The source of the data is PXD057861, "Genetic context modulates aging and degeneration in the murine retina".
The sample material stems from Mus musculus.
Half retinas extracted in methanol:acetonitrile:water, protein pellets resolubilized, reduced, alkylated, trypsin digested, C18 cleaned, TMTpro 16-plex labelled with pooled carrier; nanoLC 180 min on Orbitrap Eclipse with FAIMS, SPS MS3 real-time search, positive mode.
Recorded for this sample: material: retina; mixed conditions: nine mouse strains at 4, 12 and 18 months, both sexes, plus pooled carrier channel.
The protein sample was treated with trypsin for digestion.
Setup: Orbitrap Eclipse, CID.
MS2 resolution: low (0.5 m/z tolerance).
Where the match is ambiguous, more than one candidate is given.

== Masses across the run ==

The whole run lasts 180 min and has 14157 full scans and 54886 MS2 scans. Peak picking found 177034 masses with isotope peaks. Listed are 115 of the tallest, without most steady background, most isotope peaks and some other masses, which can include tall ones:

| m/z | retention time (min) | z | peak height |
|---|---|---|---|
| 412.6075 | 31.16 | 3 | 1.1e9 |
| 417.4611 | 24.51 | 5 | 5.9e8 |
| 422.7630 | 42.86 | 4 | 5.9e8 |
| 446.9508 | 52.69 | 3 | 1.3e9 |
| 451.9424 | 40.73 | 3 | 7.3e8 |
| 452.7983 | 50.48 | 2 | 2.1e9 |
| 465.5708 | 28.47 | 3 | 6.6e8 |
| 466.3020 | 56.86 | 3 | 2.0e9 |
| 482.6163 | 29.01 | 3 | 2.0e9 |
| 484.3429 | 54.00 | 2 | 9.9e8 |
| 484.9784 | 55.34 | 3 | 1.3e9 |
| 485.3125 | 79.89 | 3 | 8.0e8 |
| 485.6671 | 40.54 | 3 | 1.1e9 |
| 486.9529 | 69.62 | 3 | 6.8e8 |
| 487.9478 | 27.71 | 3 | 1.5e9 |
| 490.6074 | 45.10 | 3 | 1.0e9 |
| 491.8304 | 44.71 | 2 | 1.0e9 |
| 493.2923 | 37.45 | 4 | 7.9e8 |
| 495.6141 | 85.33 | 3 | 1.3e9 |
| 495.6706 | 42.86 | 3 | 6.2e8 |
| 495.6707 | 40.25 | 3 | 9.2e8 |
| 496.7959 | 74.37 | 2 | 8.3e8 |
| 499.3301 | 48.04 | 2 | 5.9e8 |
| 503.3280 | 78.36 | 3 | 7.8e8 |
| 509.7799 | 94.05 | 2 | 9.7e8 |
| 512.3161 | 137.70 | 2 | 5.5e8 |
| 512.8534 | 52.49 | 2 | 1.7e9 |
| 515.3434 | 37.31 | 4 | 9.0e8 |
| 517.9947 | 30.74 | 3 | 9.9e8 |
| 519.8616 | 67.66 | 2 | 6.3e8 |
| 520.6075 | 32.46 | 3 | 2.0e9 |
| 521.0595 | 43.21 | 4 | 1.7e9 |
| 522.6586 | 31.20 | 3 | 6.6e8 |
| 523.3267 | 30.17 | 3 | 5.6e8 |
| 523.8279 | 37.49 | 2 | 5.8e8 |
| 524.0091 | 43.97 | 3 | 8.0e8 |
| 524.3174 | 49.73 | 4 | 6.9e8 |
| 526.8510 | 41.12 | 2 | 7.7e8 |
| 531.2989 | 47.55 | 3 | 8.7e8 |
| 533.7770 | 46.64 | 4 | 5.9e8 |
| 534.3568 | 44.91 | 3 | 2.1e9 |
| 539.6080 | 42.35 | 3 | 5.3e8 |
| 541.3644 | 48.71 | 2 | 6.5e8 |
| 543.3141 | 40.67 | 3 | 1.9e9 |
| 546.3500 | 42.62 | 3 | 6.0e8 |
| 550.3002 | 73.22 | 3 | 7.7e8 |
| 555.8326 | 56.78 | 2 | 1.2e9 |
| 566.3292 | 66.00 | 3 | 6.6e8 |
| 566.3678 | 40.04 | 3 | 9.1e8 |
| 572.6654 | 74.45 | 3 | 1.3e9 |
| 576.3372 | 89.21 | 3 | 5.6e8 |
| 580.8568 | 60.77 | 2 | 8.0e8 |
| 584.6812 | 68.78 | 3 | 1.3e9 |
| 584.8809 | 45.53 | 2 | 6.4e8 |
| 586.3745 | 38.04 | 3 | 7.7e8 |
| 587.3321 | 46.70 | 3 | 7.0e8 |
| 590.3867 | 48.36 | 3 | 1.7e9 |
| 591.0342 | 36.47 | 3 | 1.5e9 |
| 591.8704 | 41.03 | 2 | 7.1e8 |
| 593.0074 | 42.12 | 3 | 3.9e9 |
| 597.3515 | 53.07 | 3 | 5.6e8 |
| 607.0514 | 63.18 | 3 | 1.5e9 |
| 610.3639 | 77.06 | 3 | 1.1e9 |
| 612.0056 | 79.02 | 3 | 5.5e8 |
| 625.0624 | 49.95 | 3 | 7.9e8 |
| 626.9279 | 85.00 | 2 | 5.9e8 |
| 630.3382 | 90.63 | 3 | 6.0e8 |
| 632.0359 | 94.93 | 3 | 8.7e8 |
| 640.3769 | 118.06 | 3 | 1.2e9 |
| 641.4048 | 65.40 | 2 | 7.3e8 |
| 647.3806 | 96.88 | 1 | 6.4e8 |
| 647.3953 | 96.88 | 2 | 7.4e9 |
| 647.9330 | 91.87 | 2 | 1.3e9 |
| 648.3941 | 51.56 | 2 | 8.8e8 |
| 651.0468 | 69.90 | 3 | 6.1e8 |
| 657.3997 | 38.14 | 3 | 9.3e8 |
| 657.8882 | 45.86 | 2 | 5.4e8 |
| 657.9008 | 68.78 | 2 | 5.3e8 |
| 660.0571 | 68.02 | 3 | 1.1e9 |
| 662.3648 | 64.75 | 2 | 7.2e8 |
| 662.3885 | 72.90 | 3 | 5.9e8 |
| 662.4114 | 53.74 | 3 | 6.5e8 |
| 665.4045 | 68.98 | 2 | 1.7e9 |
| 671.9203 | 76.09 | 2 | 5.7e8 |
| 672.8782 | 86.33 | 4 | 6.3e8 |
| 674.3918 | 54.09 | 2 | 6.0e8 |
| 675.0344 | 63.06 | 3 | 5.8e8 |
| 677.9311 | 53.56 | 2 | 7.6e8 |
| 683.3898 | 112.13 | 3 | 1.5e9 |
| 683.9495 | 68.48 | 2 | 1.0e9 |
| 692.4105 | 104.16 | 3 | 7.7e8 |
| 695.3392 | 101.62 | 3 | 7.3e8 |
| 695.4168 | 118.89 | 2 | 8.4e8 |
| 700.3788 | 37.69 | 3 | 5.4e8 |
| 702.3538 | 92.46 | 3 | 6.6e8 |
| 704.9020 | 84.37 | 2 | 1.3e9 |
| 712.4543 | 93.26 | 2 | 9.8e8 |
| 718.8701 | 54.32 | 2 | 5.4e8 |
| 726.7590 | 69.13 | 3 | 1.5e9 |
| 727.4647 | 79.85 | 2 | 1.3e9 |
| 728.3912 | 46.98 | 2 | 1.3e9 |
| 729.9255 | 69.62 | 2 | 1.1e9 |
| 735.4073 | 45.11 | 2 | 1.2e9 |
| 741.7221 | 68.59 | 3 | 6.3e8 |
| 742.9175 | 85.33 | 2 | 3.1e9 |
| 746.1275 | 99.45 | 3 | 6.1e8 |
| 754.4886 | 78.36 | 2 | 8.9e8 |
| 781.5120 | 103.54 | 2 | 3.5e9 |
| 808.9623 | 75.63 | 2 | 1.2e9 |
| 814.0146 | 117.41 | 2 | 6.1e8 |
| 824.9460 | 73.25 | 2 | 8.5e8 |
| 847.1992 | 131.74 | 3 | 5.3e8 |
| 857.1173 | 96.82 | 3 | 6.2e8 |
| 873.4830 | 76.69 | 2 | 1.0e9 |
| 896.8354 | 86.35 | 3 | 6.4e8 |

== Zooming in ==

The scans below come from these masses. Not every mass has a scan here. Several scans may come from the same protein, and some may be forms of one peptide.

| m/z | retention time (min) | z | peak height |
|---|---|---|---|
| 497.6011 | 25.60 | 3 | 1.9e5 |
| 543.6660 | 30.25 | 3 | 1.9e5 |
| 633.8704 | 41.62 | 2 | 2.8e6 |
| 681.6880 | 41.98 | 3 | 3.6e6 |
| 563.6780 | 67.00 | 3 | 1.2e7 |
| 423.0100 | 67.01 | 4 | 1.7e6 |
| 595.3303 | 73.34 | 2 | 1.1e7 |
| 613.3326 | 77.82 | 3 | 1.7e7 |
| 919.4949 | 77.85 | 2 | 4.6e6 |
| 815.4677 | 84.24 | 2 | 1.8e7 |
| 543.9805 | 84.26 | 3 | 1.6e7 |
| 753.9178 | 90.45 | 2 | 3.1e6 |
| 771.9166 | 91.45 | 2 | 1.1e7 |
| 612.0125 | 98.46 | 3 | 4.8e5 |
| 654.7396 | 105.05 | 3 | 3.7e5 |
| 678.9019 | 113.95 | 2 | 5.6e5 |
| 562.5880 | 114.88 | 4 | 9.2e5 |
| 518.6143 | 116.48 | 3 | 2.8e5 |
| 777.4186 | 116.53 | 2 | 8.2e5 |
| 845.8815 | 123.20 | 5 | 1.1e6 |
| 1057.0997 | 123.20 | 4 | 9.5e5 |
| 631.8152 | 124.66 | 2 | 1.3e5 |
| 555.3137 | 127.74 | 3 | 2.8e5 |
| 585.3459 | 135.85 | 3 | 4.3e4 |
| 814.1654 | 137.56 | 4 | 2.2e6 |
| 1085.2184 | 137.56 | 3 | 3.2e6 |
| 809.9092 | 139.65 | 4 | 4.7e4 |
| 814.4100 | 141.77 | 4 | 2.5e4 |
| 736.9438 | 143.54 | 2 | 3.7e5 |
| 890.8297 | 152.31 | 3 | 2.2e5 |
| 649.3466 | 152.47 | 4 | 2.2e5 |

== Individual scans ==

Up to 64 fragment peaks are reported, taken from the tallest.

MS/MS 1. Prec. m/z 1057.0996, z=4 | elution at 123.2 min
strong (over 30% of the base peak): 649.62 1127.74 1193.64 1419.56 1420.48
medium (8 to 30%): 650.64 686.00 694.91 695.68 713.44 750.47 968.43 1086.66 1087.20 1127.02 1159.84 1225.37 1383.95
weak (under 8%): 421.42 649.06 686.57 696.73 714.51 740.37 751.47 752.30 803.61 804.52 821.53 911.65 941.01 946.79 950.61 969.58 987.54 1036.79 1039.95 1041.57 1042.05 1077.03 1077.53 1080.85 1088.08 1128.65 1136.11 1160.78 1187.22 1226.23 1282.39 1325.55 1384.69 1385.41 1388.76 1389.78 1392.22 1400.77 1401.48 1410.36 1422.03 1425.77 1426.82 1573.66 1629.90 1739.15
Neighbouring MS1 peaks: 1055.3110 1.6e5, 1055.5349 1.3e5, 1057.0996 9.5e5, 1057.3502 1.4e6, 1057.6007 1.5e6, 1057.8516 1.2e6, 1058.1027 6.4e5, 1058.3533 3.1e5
Ions assigned:
649.62  y3+
750.47  y4+
821.53  y5+
968.43  y6+
1388.76  y10+
694.91  y10++
1400.77  y21++
1425.77  b11+
713.44  b11++
1127.02  b16++
1225.37  b18++
1383.95  b21++
1419.56  b22++
950.61  y6-H2O+
650.64  y3+ isotope
751.47  y4+ isotope
969.58  y6+ isotope
1389.78  y10+ isotope
1426.82  b11+ isotope
Suggested sequence: [TMTpro]-LAGAWASEAYTPQGLK[TMTpro]PVSTEAPPIIFATPTK[TMTpro]
Confidence: 90%
Competing matches: none
Protein: Cytochrome c oxidase subunit 7A2-like, mitochondrial (Cox7a2l, Q61387)

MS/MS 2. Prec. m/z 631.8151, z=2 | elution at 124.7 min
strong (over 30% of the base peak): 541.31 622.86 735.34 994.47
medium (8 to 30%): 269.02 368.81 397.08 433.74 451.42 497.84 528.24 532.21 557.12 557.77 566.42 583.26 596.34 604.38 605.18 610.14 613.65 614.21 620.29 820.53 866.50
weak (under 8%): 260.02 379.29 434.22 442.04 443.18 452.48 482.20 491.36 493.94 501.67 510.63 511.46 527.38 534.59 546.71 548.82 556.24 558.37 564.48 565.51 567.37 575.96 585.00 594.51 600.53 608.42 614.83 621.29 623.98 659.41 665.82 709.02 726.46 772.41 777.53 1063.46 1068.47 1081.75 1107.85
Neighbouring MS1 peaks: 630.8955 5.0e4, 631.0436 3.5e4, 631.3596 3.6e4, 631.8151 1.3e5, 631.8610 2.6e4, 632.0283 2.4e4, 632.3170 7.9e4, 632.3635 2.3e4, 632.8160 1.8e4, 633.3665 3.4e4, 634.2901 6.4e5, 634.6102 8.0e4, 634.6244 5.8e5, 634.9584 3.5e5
Ions assigned:
269.02  y2+
397.08  y3+
528.24  y4+
772.41  y6+
491.36  b1+
604.38  b2+
735.34  b3+
866.50  b4+
994.47  b5+
1063.46  b6-H2O+
622.86  parent-H2O++
Suggested sequence: [TMTpro]-WLMMQSY
Confidence: 99%
Competing matches: none
Protein: Protein PRRC2C (Prrc2c, Q3TLH4)

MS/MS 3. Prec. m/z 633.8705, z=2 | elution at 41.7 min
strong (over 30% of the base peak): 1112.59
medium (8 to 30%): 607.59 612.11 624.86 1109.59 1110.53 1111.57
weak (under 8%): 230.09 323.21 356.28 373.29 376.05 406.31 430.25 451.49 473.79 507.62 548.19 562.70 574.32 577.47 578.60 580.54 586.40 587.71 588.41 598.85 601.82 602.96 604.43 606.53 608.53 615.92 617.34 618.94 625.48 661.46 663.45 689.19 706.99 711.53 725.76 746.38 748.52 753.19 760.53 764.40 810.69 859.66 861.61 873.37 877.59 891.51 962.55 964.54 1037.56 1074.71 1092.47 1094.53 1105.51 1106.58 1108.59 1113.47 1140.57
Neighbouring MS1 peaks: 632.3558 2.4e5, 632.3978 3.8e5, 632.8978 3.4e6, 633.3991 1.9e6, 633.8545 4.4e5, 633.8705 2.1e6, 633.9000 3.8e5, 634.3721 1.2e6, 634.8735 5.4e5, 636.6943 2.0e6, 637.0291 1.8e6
Ions assigned:
661.46  y6+
760.53  y7+
861.61  y8+
406.31  b1+
606.53  b3+
764.40  b5+
877.59  b6+
964.54  b7+
1074.71  b8-H2O+
624.86  parent-H2O++
Suggested sequence: [TMTpro]-TTVGTLSQR
Confidence: 99%
Competing matches: none
Protein: 26S proteasome non-ATPase regulatory subunit 7 (Psmd7, P26516)

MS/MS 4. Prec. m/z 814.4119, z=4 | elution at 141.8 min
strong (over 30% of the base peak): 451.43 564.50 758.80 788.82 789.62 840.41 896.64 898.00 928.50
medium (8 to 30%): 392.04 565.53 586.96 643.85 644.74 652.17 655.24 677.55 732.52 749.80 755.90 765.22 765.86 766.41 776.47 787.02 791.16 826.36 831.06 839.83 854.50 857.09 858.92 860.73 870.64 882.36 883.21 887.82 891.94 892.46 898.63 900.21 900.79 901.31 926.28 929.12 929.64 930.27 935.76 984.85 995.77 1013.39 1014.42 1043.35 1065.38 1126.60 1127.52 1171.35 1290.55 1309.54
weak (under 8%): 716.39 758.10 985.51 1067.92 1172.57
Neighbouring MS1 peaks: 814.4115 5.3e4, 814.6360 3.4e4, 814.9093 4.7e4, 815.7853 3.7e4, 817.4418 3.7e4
Ions assigned:
451.43  y1+
564.50  y2+
677.55  y3+
732.52  y10++
788.82  y11++
870.64  y12++
652.17  b3+
928.50  b5+
1043.35  b6+
758.80  b11++
839.83  b12++
896.64  b13++
831.06  b12-H2O++
565.53  y2+ isotope
Suggested sequence: [TMTpro]-AFELYDQDGN[Deamidated]GYIDENELDALLK[TMTpro]
Confidence: 95%
Competing matches: none
Protein: Calbindin (Calb1, P12658)

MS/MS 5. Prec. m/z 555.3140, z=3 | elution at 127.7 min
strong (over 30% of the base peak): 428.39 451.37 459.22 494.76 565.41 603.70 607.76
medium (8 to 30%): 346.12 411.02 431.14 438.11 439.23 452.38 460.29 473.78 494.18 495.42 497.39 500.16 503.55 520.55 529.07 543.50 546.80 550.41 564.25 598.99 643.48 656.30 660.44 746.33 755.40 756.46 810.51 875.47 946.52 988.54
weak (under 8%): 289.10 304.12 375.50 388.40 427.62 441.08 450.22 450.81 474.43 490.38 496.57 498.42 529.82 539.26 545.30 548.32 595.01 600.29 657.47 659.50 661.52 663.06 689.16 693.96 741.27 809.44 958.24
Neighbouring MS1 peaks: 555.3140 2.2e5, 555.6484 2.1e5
Ions assigned:
451.37  y1+
550.41  y2+
503.55  y7++
603.70  y9++
746.33  y12++
289.10  b2+
346.12  b3+
459.22  b4+
659.50  b6+
520.55  b10-H2O++
607.76  b12++ or y3+
452.38  y1+ isotope
460.29  b4+ isotope
Suggested sequence: [Acetyl]-MDGIVTEVAVGVK[TMTpro]
Confidence: 99%
Competing matches: none
Protein: Polypyrimidine tract-binding protein 2 (Ptbp2, Q91Z31)

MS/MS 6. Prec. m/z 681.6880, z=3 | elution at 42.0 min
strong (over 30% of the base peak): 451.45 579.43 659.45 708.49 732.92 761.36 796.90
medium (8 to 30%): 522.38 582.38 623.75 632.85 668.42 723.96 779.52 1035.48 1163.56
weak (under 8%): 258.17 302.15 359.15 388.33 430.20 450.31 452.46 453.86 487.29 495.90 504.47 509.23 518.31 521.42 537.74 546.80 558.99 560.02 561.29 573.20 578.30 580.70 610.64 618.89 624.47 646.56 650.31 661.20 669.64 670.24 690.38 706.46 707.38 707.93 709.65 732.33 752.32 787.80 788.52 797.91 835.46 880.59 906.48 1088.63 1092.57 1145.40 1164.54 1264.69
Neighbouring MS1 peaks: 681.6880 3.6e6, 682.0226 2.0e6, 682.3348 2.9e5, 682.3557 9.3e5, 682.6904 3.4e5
Ions assigned:
451.45  y1+
522.38  y2+
650.31  b3+
1035.48  b6+
518.31  b6++
761.36  b11++
796.90  b12++
624.47  y9-H2O++
752.32  b11-H2O++
452.46  y1+ isotope
Suggested sequence: [TMTpro]-ESEQEQSSPQSAK[TMTpro]
Confidence: 50%
Competing matches: none
Protein: Leucine-rich repeat-containing protein 42 (Lrrc42, Q8R2U7), if the peptide is right

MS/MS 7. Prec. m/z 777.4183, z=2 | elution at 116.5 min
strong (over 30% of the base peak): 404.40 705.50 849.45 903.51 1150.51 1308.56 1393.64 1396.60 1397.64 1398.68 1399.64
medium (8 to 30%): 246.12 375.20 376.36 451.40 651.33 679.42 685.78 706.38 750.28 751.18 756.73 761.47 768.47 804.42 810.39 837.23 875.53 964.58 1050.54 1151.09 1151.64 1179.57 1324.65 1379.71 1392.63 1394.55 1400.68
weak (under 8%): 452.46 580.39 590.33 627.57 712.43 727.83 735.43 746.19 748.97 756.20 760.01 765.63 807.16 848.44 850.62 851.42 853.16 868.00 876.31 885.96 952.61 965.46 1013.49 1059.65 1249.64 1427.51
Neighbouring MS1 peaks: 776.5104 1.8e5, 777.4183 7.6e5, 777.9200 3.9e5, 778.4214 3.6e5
Ions assigned:
246.12  y2+
375.20  y3+
651.33  y5+
750.28  y6+
849.45  y7+
964.58  y8+
1150.51  y9+
404.40  b1+
590.33  b2+
705.50  b3+
804.42  b4+
903.51  b5+
1050.54  b6+
1179.57  b7+
1308.56  b8+
1379.71  b9+
376.36  a1+
875.53  a5+
768.47  parent-H2O++
706.38  b3+ isotope
751.18  y6+ isotope
850.62  y7+ isotope
965.46  y8+ isotope
Suggested sequence: [TMTpro]-VWDVVFEEAR
Confidence: 99%
Competing matches: none
Protein: tRNA (guanine-N(7)-)-methyltransferase non-catalytic subunit WDR4 (Wdr4, Q9EP82)

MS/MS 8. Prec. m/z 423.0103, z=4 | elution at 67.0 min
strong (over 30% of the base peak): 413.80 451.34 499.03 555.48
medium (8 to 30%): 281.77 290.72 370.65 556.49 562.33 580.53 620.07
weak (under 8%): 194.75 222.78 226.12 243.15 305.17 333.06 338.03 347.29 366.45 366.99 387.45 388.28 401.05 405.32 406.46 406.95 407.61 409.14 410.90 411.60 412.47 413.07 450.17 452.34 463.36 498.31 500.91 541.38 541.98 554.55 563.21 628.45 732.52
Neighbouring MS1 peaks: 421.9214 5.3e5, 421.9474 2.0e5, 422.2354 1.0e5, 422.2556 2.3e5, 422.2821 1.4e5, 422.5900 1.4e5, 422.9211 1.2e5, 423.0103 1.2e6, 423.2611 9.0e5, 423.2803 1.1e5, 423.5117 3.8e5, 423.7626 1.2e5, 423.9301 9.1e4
Ions assigned:
451.34  y1+
226.12  y1++
580.53  y2+
290.72  y2++
347.29  y3++
406.95  b4++
463.36  b5++
499.03  b6++
555.48  b7++
562.33  y2-H2O+
620.07  b8++ or y8-H2O++
452.34  y1+ isotope
563.21  y2-H2O+ isotope
Suggested sequence: [TMTpro]-QHIELALEK[TMTpro]
Confidence: 98%
Competing matches: none
Protein: MICOS complex subunit Mic60 (Immt, Q8CAQ8)

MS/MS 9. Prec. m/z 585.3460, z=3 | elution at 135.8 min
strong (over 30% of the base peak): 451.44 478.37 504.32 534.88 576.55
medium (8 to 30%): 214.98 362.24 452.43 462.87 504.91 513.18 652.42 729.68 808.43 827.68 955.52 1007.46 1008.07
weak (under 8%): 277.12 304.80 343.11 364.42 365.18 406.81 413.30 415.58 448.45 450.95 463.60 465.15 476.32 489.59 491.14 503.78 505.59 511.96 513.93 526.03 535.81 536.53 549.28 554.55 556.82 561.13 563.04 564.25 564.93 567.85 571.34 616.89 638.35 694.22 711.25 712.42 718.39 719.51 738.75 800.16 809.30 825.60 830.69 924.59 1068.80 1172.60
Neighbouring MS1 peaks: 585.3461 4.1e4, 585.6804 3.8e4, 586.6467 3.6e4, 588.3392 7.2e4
Ions assigned:
451.44  y1+
729.68  y3+
830.69  y4+
549.28  b2+
825.60  b4+
413.30  b4++
924.59  b5+
462.87  b5++
652.42  b8++
504.32  b6-H2O++
513.18  y6-H2O++ or b6++
452.43  y1+ isotope
Suggested sequence: [TMTpro]-LMYIVTFMK[TMTpro]
Confidence: 99%
Competing matches: none
Protein: Retinol dehydrogenase 10 (Rdh10, Q8VCH7)

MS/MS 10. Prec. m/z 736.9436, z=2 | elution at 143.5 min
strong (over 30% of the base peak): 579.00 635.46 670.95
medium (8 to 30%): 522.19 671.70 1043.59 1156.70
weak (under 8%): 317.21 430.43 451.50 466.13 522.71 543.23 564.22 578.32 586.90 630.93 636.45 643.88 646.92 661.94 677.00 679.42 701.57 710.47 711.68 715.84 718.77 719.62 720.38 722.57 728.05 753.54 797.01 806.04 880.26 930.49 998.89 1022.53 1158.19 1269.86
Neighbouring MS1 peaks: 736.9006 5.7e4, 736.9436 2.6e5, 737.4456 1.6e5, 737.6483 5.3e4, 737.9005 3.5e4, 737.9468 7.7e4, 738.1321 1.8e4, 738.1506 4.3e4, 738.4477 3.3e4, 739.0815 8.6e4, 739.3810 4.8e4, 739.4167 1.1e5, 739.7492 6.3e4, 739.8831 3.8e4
Ions assigned:
317.21  y3+
430.43  y4+
720.38  b3+
930.49  b5+
1043.59  b6+
1156.70  b7+
Suggested sequence: [TMTpro]-QWTPLIILAN
Confidence: 90%
Competing matches: none
Protein: Diacylglycerol kinase epsilon (Dgke, Q9R1C6)

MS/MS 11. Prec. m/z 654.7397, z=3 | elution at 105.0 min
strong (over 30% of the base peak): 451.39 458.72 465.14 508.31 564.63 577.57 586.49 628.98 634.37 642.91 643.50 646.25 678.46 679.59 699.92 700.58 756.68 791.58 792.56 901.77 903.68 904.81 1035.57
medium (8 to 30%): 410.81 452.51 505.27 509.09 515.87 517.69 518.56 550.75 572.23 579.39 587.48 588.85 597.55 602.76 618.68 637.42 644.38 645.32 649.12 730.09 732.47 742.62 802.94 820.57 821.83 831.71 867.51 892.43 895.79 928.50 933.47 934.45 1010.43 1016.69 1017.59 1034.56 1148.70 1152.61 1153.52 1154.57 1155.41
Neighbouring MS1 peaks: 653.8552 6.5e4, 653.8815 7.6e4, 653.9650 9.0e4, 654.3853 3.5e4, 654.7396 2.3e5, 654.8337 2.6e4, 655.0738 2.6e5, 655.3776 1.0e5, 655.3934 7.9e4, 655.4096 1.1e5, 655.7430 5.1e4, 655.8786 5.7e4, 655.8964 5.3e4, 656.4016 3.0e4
Ions assigned:
451.39  y1+
564.63  y2+
678.46  y3+
791.58  y4+
928.50  y5+
572.23  y7++
820.57  b5+
586.49  b8++
642.91  b9++
699.92  b10++
756.68  b11++
1016.69  b7-H2O+
577.57  b8-H2O++
649.12  parent-H2O+++
452.51  y1+ isotope
679.59  y3+ isotope
792.56  y4+ isotope
1017.59  b7-H2O+ isotope
Suggested sequence: [TMTpro]-SLPFALTHLNLK[TMTpro]
Confidence: 99%
Competing matches: none
Protein: Protein scribble homolog (Scrib, Q80U72)

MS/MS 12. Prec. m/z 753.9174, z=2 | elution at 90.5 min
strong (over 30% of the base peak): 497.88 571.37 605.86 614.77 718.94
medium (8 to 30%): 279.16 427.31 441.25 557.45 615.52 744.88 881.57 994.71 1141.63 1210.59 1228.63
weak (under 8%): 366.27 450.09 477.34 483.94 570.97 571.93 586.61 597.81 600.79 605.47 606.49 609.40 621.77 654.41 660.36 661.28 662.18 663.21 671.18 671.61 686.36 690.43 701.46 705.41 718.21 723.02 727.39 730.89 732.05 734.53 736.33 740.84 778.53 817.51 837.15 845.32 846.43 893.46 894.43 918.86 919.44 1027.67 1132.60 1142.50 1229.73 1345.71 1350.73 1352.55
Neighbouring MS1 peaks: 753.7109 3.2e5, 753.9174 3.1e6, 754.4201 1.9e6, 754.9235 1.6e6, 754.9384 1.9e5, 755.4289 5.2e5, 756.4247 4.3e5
Ions assigned:
279.16  y2+
366.27  y3+
893.46  y8+
477.34  b2+
881.57  b6+
441.25  b6++
994.71  b7+
497.88  b7++
1141.63  b8+
571.37  b8++
1228.63  b9+
1210.59  b9-H2O+
605.86  b9-H2O++
614.77  b9++ or b3+
744.88  parent-H2O++
894.43  y8+ isotope
1142.50  b8+ isotope
1229.73  b9+ isotope
Suggested sequence: [TMTpro]-TAHGPILFSPY
Confidence: 99%
Competing matches: none
Protein: Zinc finger protein 385A (Znf385a, Q8VD12)

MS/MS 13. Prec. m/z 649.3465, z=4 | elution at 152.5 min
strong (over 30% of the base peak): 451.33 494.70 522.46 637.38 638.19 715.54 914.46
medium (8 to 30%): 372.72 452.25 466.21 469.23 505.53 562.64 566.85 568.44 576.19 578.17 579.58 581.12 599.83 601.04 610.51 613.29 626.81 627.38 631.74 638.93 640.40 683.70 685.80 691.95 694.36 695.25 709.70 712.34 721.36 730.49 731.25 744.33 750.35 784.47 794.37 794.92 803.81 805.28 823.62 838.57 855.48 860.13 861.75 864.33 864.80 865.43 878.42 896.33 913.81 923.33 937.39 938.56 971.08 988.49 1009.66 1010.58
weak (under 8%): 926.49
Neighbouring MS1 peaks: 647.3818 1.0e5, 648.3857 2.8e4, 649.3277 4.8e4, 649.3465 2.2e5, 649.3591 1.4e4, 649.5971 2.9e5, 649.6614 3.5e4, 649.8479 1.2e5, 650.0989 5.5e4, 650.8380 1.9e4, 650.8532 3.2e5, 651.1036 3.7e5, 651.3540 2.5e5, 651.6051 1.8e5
Ions assigned:
451.33  y1+
522.46  y2+
637.38  y3+
730.49  y11++
861.75  y13++
744.33  b5+
988.49  b7+
794.37  b12++
855.48  b6-H2O+
452.25  y1+ isotope
Suggested sequence: [TMTpro]-VGDPAEDFGTFFSAVIDAK[TMTpro]
Confidence: 99%
Competing matches: none
Protein: Delta-1-pyrroline-5-carboxylate dehydrogenase, mitochondrial (Aldh4a1, Q8CHT0)

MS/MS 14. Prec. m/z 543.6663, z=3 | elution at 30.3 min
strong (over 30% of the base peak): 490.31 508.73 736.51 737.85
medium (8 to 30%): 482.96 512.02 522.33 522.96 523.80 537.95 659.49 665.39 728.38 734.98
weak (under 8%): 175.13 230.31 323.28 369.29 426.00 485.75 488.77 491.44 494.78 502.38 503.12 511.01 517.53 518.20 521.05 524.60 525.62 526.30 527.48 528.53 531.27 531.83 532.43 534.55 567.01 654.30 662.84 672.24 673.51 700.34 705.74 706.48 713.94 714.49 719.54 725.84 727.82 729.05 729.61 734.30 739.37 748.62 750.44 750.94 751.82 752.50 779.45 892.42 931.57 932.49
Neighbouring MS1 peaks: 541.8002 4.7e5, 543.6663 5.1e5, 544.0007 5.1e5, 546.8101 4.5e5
Ions assigned:
175.13  y1+
665.39  y6+
892.42  y8+
737.85  b1+
369.29  b1++
482.96  b3++
659.49  b7++
728.38  b8++
522.33  b4-H2O++
537.95  parent-H2O+++
Suggested sequence: [TMTpro]-K[TMTpro]LNPAANHR
Confidence: 99%
Competing matches: none
Protein: Glycerophosphodiester phosphodiesterase 1 (Gde1, Q9JL56)

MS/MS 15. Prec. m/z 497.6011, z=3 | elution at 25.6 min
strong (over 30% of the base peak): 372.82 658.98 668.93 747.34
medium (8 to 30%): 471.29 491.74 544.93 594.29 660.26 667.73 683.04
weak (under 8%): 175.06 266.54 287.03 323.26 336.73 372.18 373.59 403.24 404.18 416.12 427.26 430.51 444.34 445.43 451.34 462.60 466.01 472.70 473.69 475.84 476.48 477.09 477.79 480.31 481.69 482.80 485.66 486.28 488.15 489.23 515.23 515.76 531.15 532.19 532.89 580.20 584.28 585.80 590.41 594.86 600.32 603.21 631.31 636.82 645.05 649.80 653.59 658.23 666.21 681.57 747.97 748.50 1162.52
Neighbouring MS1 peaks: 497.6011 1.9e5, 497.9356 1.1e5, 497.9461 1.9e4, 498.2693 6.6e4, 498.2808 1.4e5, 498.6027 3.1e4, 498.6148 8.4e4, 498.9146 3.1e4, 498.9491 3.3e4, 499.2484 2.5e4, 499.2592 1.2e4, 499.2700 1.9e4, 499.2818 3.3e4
Ions assigned:
175.06  y1+
403.24  y3+
603.21  y5+
660.26  y6+
747.34  y7+
372.82  b4++
416.12  b5++
544.93  b8++
594.29  b9++
658.98  b10++
471.29  b7-H2O++ or y9-H2O++
491.74  parent-H2O+++
404.18  y3+ isotope
Suggested sequence: [TMTpro]-RAPDSGAEVER
Confidence: 99%
Competing matches: none
Protein: Microtubule-associated protein 1A (Map1a, Q9QYR6)

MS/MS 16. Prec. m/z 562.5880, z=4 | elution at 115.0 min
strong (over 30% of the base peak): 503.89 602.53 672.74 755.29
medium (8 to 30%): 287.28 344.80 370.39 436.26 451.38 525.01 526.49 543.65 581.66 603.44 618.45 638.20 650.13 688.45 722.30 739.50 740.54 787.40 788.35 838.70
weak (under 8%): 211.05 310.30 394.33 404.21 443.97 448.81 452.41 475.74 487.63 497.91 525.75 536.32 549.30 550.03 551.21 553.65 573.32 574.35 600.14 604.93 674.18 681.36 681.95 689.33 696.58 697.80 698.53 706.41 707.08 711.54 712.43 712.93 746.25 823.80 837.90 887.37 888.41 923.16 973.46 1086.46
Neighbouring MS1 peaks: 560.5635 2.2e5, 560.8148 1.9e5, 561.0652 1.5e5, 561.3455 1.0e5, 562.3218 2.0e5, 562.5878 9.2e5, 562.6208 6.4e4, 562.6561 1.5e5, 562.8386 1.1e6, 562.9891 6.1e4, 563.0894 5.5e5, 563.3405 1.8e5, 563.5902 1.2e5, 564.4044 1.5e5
Ions assigned:
436.26  y3+
573.32  y4+
287.28  y4++
688.45  y5+
344.80  y5++
787.40  y6+
973.46  y8+
650.13  y11++
706.41  y12++
755.29  y13++
503.89  y13+++
404.21  b1+
602.53  b3+
739.50  b4+
370.39  b4++
525.01  b7++
581.66  b8++
638.20  b9++
672.74  b10-H2O++
711.54  a4+
603.44  b3+ isotope
689.33  y5+ isotope
740.54  b4+ isotope
Suggested sequence: [TMTpro]-VVVHPLVLLSVVDHFNR
Confidence: 99%
Competing matches: none
Protein: 26S proteasome non-ATPase regulatory subunit 7 (Psmd7, P26516)

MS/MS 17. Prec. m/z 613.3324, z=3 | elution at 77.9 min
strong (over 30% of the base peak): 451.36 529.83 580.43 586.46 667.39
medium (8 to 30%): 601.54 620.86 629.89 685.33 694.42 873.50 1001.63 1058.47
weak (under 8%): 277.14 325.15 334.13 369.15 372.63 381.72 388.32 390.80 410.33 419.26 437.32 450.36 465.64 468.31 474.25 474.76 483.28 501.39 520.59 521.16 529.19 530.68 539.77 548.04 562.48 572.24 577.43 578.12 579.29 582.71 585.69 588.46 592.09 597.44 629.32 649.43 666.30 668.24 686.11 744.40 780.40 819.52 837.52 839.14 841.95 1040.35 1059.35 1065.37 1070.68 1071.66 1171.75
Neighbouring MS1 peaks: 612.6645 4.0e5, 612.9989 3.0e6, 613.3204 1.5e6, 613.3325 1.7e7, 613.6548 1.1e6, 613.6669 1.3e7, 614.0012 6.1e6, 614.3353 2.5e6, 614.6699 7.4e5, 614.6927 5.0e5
Ions assigned:
451.36  y1+
580.43  y2+
667.39  y3+
780.40  y4+
390.80  y4++
837.52  y5+
419.26  y5++
483.28  y6++
597.44  b2+
744.40  b3+
873.50  b4+
1001.63  b5+
501.39  b5++
1058.47  b6+
529.83  b6++
1171.75  b7+
586.46  b7++
629.89  b8++
694.42  b9++
562.48  y2-H2O+
649.43  y3-H2O+
819.52  y5-H2O+
410.33  y5-H2O++
577.43  b7-H2O++
620.86  b8-H2O++
685.33  b9-H2O++
668.24  y3+ isotope
1059.35  b6+ isotope
Suggested sequence: [TMTpro]-YEFEQGLSEK[TMTpro]
Confidence: 99%
Competing matches: none
Protein: MICOS complex subunit Mic60 (Immt, Q8CAQ8)

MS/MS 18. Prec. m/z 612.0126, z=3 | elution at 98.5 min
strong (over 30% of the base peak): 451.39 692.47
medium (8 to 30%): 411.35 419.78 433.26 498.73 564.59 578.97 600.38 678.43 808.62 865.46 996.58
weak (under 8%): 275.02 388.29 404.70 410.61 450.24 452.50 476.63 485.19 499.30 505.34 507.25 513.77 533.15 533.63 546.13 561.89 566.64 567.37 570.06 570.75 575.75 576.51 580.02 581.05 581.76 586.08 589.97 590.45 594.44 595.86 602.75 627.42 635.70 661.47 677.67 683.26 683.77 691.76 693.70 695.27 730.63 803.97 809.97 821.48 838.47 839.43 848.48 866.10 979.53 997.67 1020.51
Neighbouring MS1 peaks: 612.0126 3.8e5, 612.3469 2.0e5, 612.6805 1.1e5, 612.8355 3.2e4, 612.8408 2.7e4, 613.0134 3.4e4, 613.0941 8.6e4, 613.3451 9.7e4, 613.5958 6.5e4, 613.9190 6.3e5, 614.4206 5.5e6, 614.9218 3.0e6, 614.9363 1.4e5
Ions assigned:
451.39  y1+
564.59  y2+
678.43  y3+
838.47  y4+
419.78  y4++
485.19  y5++
513.77  y6++
695.27  b3+
808.62  b4+
865.46  b5+
996.58  b6+
498.73  b6++
578.97  b7++
692.47  b9++
661.47  y3-NH3+
821.48  y4-NH3+
433.26  b5++ or y1-H2O+
452.50  y1+ isotope
839.43  y4+ isotope
997.67  b6+ isotope
Suggested sequence: [TMTpro]-YLNLGMC[Carbamidomethyl]NLK[TMTpro]
Confidence: 95%
Competing matches: none
Protein: Leucine-rich repeat-containing protein 4B (Lrrc4b, P0C192) (or a close relative)

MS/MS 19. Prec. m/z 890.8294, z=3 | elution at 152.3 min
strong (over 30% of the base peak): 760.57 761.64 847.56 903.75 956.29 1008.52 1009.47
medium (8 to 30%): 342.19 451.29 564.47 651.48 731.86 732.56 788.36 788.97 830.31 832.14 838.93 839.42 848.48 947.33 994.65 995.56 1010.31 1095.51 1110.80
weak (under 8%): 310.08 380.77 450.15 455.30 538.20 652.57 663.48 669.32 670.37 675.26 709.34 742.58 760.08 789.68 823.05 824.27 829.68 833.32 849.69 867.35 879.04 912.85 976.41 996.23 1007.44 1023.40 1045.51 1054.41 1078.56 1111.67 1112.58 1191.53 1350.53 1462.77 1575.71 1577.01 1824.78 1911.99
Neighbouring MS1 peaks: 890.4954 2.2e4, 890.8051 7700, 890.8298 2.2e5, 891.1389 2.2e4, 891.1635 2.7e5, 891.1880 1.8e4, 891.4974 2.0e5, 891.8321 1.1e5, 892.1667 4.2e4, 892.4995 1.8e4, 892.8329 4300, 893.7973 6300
Ions assigned:
451.29  y1+
564.47  y2+
663.48  y3+
760.57  y4+
380.77  y4++
847.56  y5+
994.65  y6+
1095.51  y7+
832.14  y12++
709.34  b4+
1008.52  b6+
675.26  b9++
1462.77  b10+
731.86  b10++
1575.71  b11+
788.36  b11++
838.93  b12++
956.29  b14++
1110.80  b17++
742.58  y4-H2O+
1078.56  y7-NH3+
823.05  y12-H2O++
903.75  b13-H2O++
830.31  b12-H2O++ or b12-NH3++
761.64  y4+ isotope
848.48  y5+ isotope
995.56  y6+ isotope
1009.47  b6+ isotope
Suggested sequence: [TMTpro]-MGESWIPEDLLTFSPVLK[TMTpro]
Confidence: 99%
Competing matches: none
Protein: Heme A synthase COX15 (Cox15, Q8BJ03)

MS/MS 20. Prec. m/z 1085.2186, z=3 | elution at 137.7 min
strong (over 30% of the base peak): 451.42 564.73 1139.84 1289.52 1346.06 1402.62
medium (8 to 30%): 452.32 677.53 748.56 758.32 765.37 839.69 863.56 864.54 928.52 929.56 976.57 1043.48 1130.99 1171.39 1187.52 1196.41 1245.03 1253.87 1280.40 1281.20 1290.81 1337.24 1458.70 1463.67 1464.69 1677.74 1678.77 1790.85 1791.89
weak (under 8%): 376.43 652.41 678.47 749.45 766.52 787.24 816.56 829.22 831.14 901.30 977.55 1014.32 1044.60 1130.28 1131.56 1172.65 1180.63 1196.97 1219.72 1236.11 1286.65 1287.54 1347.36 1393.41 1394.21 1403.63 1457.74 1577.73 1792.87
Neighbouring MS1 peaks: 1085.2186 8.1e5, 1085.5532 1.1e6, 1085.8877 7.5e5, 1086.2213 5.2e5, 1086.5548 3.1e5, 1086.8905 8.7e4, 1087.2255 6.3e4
Compared with scan 4, the neutral mass is about 0.98 Da lighter. Recurring here: that scan's b3+, b5+, b6+, b11++, b12++, y1+, y2+ and y3+.
Ions assigned:
451.42  y1+
564.73  y2+
677.53  y3+
748.56  y4+
863.56  y5+
976.57  y6+
1219.72  y8+
1463.67  y10+
376.43  b1+
652.41  b3+
765.37  b4+
928.52  b5+
1043.48  b6+
1171.39  b7+
1286.65  b8+
1457.74  b10+
758.32  b11++
1677.74  b12+
839.69  b12++
1790.85  b13+
1139.84  b17++
1196.41  b18++
1253.87  b19++
1289.52  b20++
1346.06  b21++
1402.62  b22++
1236.11  y19-H2O++
1280.40  b20-H2O++
1393.41  b22-H2O++
1130.99  b17-H2O++ or b17-NH3++
1187.52  b18-H2O++ or b18-NH3++
1245.03  y19++ or b19-H2O++
452.32  y1+ isotope
678.47  y3+ isotope
766.52  b4+ isotope
864.54  y5+ isotope
929.56  b5+ isotope
977.55  y6+ isotope
1044.60  b6+ isotope
1287.54  b8+ isotope
1464.69  y10+ isotope
1678.77  b12+ isotope
Suggested sequence: [TMTpro]-AFELYDQDGNGYIDENELDALLK[TMTpro]
Confidence: 99%
Competing matches: none
Protein: Calbindin (Calb1, P12658)

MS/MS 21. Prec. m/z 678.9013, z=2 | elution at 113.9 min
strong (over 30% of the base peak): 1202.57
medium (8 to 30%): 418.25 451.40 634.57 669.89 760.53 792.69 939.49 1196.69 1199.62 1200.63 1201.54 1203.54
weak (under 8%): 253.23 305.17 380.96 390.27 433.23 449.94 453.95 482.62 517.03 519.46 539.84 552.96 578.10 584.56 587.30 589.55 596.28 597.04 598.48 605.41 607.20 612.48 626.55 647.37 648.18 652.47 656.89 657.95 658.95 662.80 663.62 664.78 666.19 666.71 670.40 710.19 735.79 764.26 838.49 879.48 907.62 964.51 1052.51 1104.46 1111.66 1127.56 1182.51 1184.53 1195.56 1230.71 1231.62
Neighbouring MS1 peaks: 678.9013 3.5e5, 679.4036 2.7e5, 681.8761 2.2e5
Ions assigned:
838.49  y7+
939.49  y8+
418.25  b1+
519.46  b2+
647.37  b3+
760.53  b4+
907.62  b5+
964.51  b6+
1111.66  b7+
390.27  a1+
669.89  parent-H2O++
648.18  b3+ isotope
Suggested sequence: [TMTpro]-LTQLFGFAR
Confidence: 99%
Competing matches: none
Protein: Dipeptidyl peptidase 2 (Dpp7, Q9ET22)

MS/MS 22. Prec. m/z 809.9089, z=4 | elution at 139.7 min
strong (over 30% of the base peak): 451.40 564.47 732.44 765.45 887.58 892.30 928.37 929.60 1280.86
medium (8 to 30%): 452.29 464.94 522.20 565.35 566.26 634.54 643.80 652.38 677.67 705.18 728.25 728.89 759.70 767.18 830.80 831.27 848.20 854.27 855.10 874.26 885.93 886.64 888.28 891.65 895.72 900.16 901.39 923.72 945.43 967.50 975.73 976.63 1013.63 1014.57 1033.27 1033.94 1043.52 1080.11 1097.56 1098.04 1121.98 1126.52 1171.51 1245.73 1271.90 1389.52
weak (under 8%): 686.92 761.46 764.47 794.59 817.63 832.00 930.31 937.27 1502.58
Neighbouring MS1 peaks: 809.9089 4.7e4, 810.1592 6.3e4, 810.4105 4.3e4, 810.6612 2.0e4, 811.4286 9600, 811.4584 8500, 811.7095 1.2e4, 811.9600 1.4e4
Against scan 20, this peptide measures about 17.03 Da lighter. Shared peaks include scan 20's b3+, b4+, b5+, b6+, b7+, y1+, y2+ and y6+. Moved by the same mass, divided by the ion's charge: that scan's b20++ to 1280.86.
Ions assigned:
451.40  y1+
564.47  y2+
976.63  y6+
732.44  y10++
1033.94  y16++
1098.04  y17++
652.38  b3+
765.45  b4+
928.37  b5+
1043.52  b6+
1171.51  b7+
887.58  b13++
945.43  b14++
1280.86  b20++
1121.98  b17-H2O++
452.29  y1+ isotope
565.35  y2+ isotope
Suggested sequence: [TMTpro]-AFELYDQDGN[Ammonia-loss]GYIDENELDALLK[TMTpro]
Confidence: 60%
Competing matches: none
Protein: Calbindin (Calb1, P12658), if the peptide is right

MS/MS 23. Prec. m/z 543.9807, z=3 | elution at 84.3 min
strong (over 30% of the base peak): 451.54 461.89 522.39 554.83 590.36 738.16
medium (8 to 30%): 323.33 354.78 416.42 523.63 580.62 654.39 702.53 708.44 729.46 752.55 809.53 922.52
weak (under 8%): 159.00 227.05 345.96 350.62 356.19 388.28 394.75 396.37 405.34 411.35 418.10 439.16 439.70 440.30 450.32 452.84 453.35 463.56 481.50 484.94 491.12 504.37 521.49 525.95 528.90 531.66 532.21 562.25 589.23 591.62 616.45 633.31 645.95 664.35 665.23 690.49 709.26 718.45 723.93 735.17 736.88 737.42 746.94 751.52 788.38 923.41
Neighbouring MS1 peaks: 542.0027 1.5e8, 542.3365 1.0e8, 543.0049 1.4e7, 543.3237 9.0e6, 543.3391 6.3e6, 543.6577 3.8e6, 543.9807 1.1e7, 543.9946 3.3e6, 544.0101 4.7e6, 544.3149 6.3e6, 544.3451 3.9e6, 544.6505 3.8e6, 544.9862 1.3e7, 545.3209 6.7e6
Ions assigned:
451.54  y1+
522.39  y2+
708.44  y3+
354.78  y3++
411.35  y4++
562.25  b3+
809.53  b5+
405.34  b5++
922.52  b6+
461.89  b6++
554.83  b7++
590.36  b8++
690.49  y3-H2O+
159.00  immonium W
709.26  y3+ isotope
923.41  b6+ isotope
Suggested sequence: [TMTpro]-SAVSC[Carbamidomethyl]LWAK[TMTpro]
Confidence: 99%
Competing matches: none
Protein: Hemoglobin subunit beta-2 (Hbb-b2, P02089) (or a close relative)

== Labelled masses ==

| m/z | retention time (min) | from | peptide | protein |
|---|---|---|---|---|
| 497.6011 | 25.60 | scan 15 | [TMTpro]-RAPDSGAEVER | Map1a |
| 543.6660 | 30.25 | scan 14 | [TMTpro]-K[TMTpro]LNPAANHR | Gde1 |
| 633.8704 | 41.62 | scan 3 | [TMTpro]-TTVGTLSQR | Psmd7 |
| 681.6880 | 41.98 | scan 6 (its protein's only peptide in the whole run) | [TMTpro]-ESEQEQSSPQSAK[TMTpro] (uncertain) | Lrrc42, if the peptide is right (rests on one peptide) |
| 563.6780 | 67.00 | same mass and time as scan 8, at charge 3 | [TMTpro]-QHIELALEK[TMTpro] | Immt |
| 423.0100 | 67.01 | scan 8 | [TMTpro]-QHIELALEK[TMTpro] | Immt |
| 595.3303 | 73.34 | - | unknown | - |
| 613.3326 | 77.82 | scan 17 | [TMTpro]-YEFEQGLSEK[TMTpro] | Immt |
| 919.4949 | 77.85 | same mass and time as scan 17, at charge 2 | [TMTpro]-YEFEQGLSEK[TMTpro] | Immt |
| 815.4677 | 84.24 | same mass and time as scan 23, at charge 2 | [TMTpro]-SAVSC[Carbamidomethyl]LWAK[TMTpro] | Hbb-b2 (or a close relative) |
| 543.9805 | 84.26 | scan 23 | [TMTpro]-SAVSC[Carbamidomethyl]LWAK[TMTpro] | Hbb-b2 (or a close relative) |
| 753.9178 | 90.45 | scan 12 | [TMTpro]-TAHGPILFSPY | Znf385a |
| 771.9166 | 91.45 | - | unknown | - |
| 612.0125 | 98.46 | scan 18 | [TMTpro]-YLNLGMC[Carbamidomethyl]NLK[TMTpro] | Lrrc4b (or a close relative) |
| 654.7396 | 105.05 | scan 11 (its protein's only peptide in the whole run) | [TMTpro]-SLPFALTHLNLK[TMTpro] | Scrib (rests on one peptide) |
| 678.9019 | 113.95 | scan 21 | [TMTpro]-LTQLFGFAR | Dpp7 |
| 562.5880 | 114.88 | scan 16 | [TMTpro]-VVVHPLVLLSVVDHFNR | Psmd7 |
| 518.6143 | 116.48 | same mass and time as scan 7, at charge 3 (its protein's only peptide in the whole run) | [TMTpro]-VWDVVFEEAR | Wdr4 (rests on one peptide) |
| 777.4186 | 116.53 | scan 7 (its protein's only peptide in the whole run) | [TMTpro]-VWDVVFEEAR | Wdr4 (rests on one peptide) |
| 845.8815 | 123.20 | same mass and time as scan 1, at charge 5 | [TMTpro]-LAGAWASEAYTPQGLK[TMTpro]PVSTEAPPIIFATPTK[TMTpro] | Cox7a2l |
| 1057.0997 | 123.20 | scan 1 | [TMTpro]-LAGAWASEAYTPQGLK[TMTpro]PVSTEAPPIIFATPTK[TMTpro] | Cox7a2l |
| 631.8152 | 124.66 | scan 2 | [TMTpro]-WLMMQSY | Prrc2c |
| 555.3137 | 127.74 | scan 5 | [Acetyl]-MDGIVTEVAVGVK[TMTpro] | Ptbp2 |
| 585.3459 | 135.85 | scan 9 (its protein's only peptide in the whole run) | [TMTpro]-LMYIVTFMK[TMTpro] | Rdh10 (rests on one peptide) |
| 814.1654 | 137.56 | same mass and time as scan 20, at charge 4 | [TMTpro]-AFELYDQDGNGYIDENELDALLK[TMTpro] | Calb1 |
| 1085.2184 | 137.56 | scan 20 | [TMTpro]-AFELYDQDGNGYIDENELDALLK[TMTpro] | Calb1 |
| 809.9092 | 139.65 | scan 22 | [TMTpro]-AFELYDQDGN[Ammonia-loss]GYIDENELDALLK[TMTpro] (uncertain) | Calb1, if the peptide is right |
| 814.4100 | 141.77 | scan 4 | [TMTpro]-AFELYDQDGN[Deamidated]GYIDENELDALLK[TMTpro] | Calb1 |
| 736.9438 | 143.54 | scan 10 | [TMTpro]-QWTPLIILAN | Dgke |
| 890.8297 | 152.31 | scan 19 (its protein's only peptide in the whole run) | [TMTpro]-MGESWIPEDLLTFSPVLK[TMTpro] | Cox15 (rests on one peptide) |
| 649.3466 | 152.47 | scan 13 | [TMTpro]-VGDPAEDFGTFFSAVIDAK[TMTpro] | Aldh4a1 |

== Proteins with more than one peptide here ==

- Scans 3 and 16: 2 peptides of 26S proteasome non-ATPase regulatory subunit 7 (Psmd7, P26516). These scans cover residues 9-25 and 182-190 of its 321 residues.
- Scans 8 and 17: 2 peptides of MICOS complex subunit Mic60 (Immt, Q8CAQ8). These scans cover residues 427-435 and 506-515 of its 757 residues.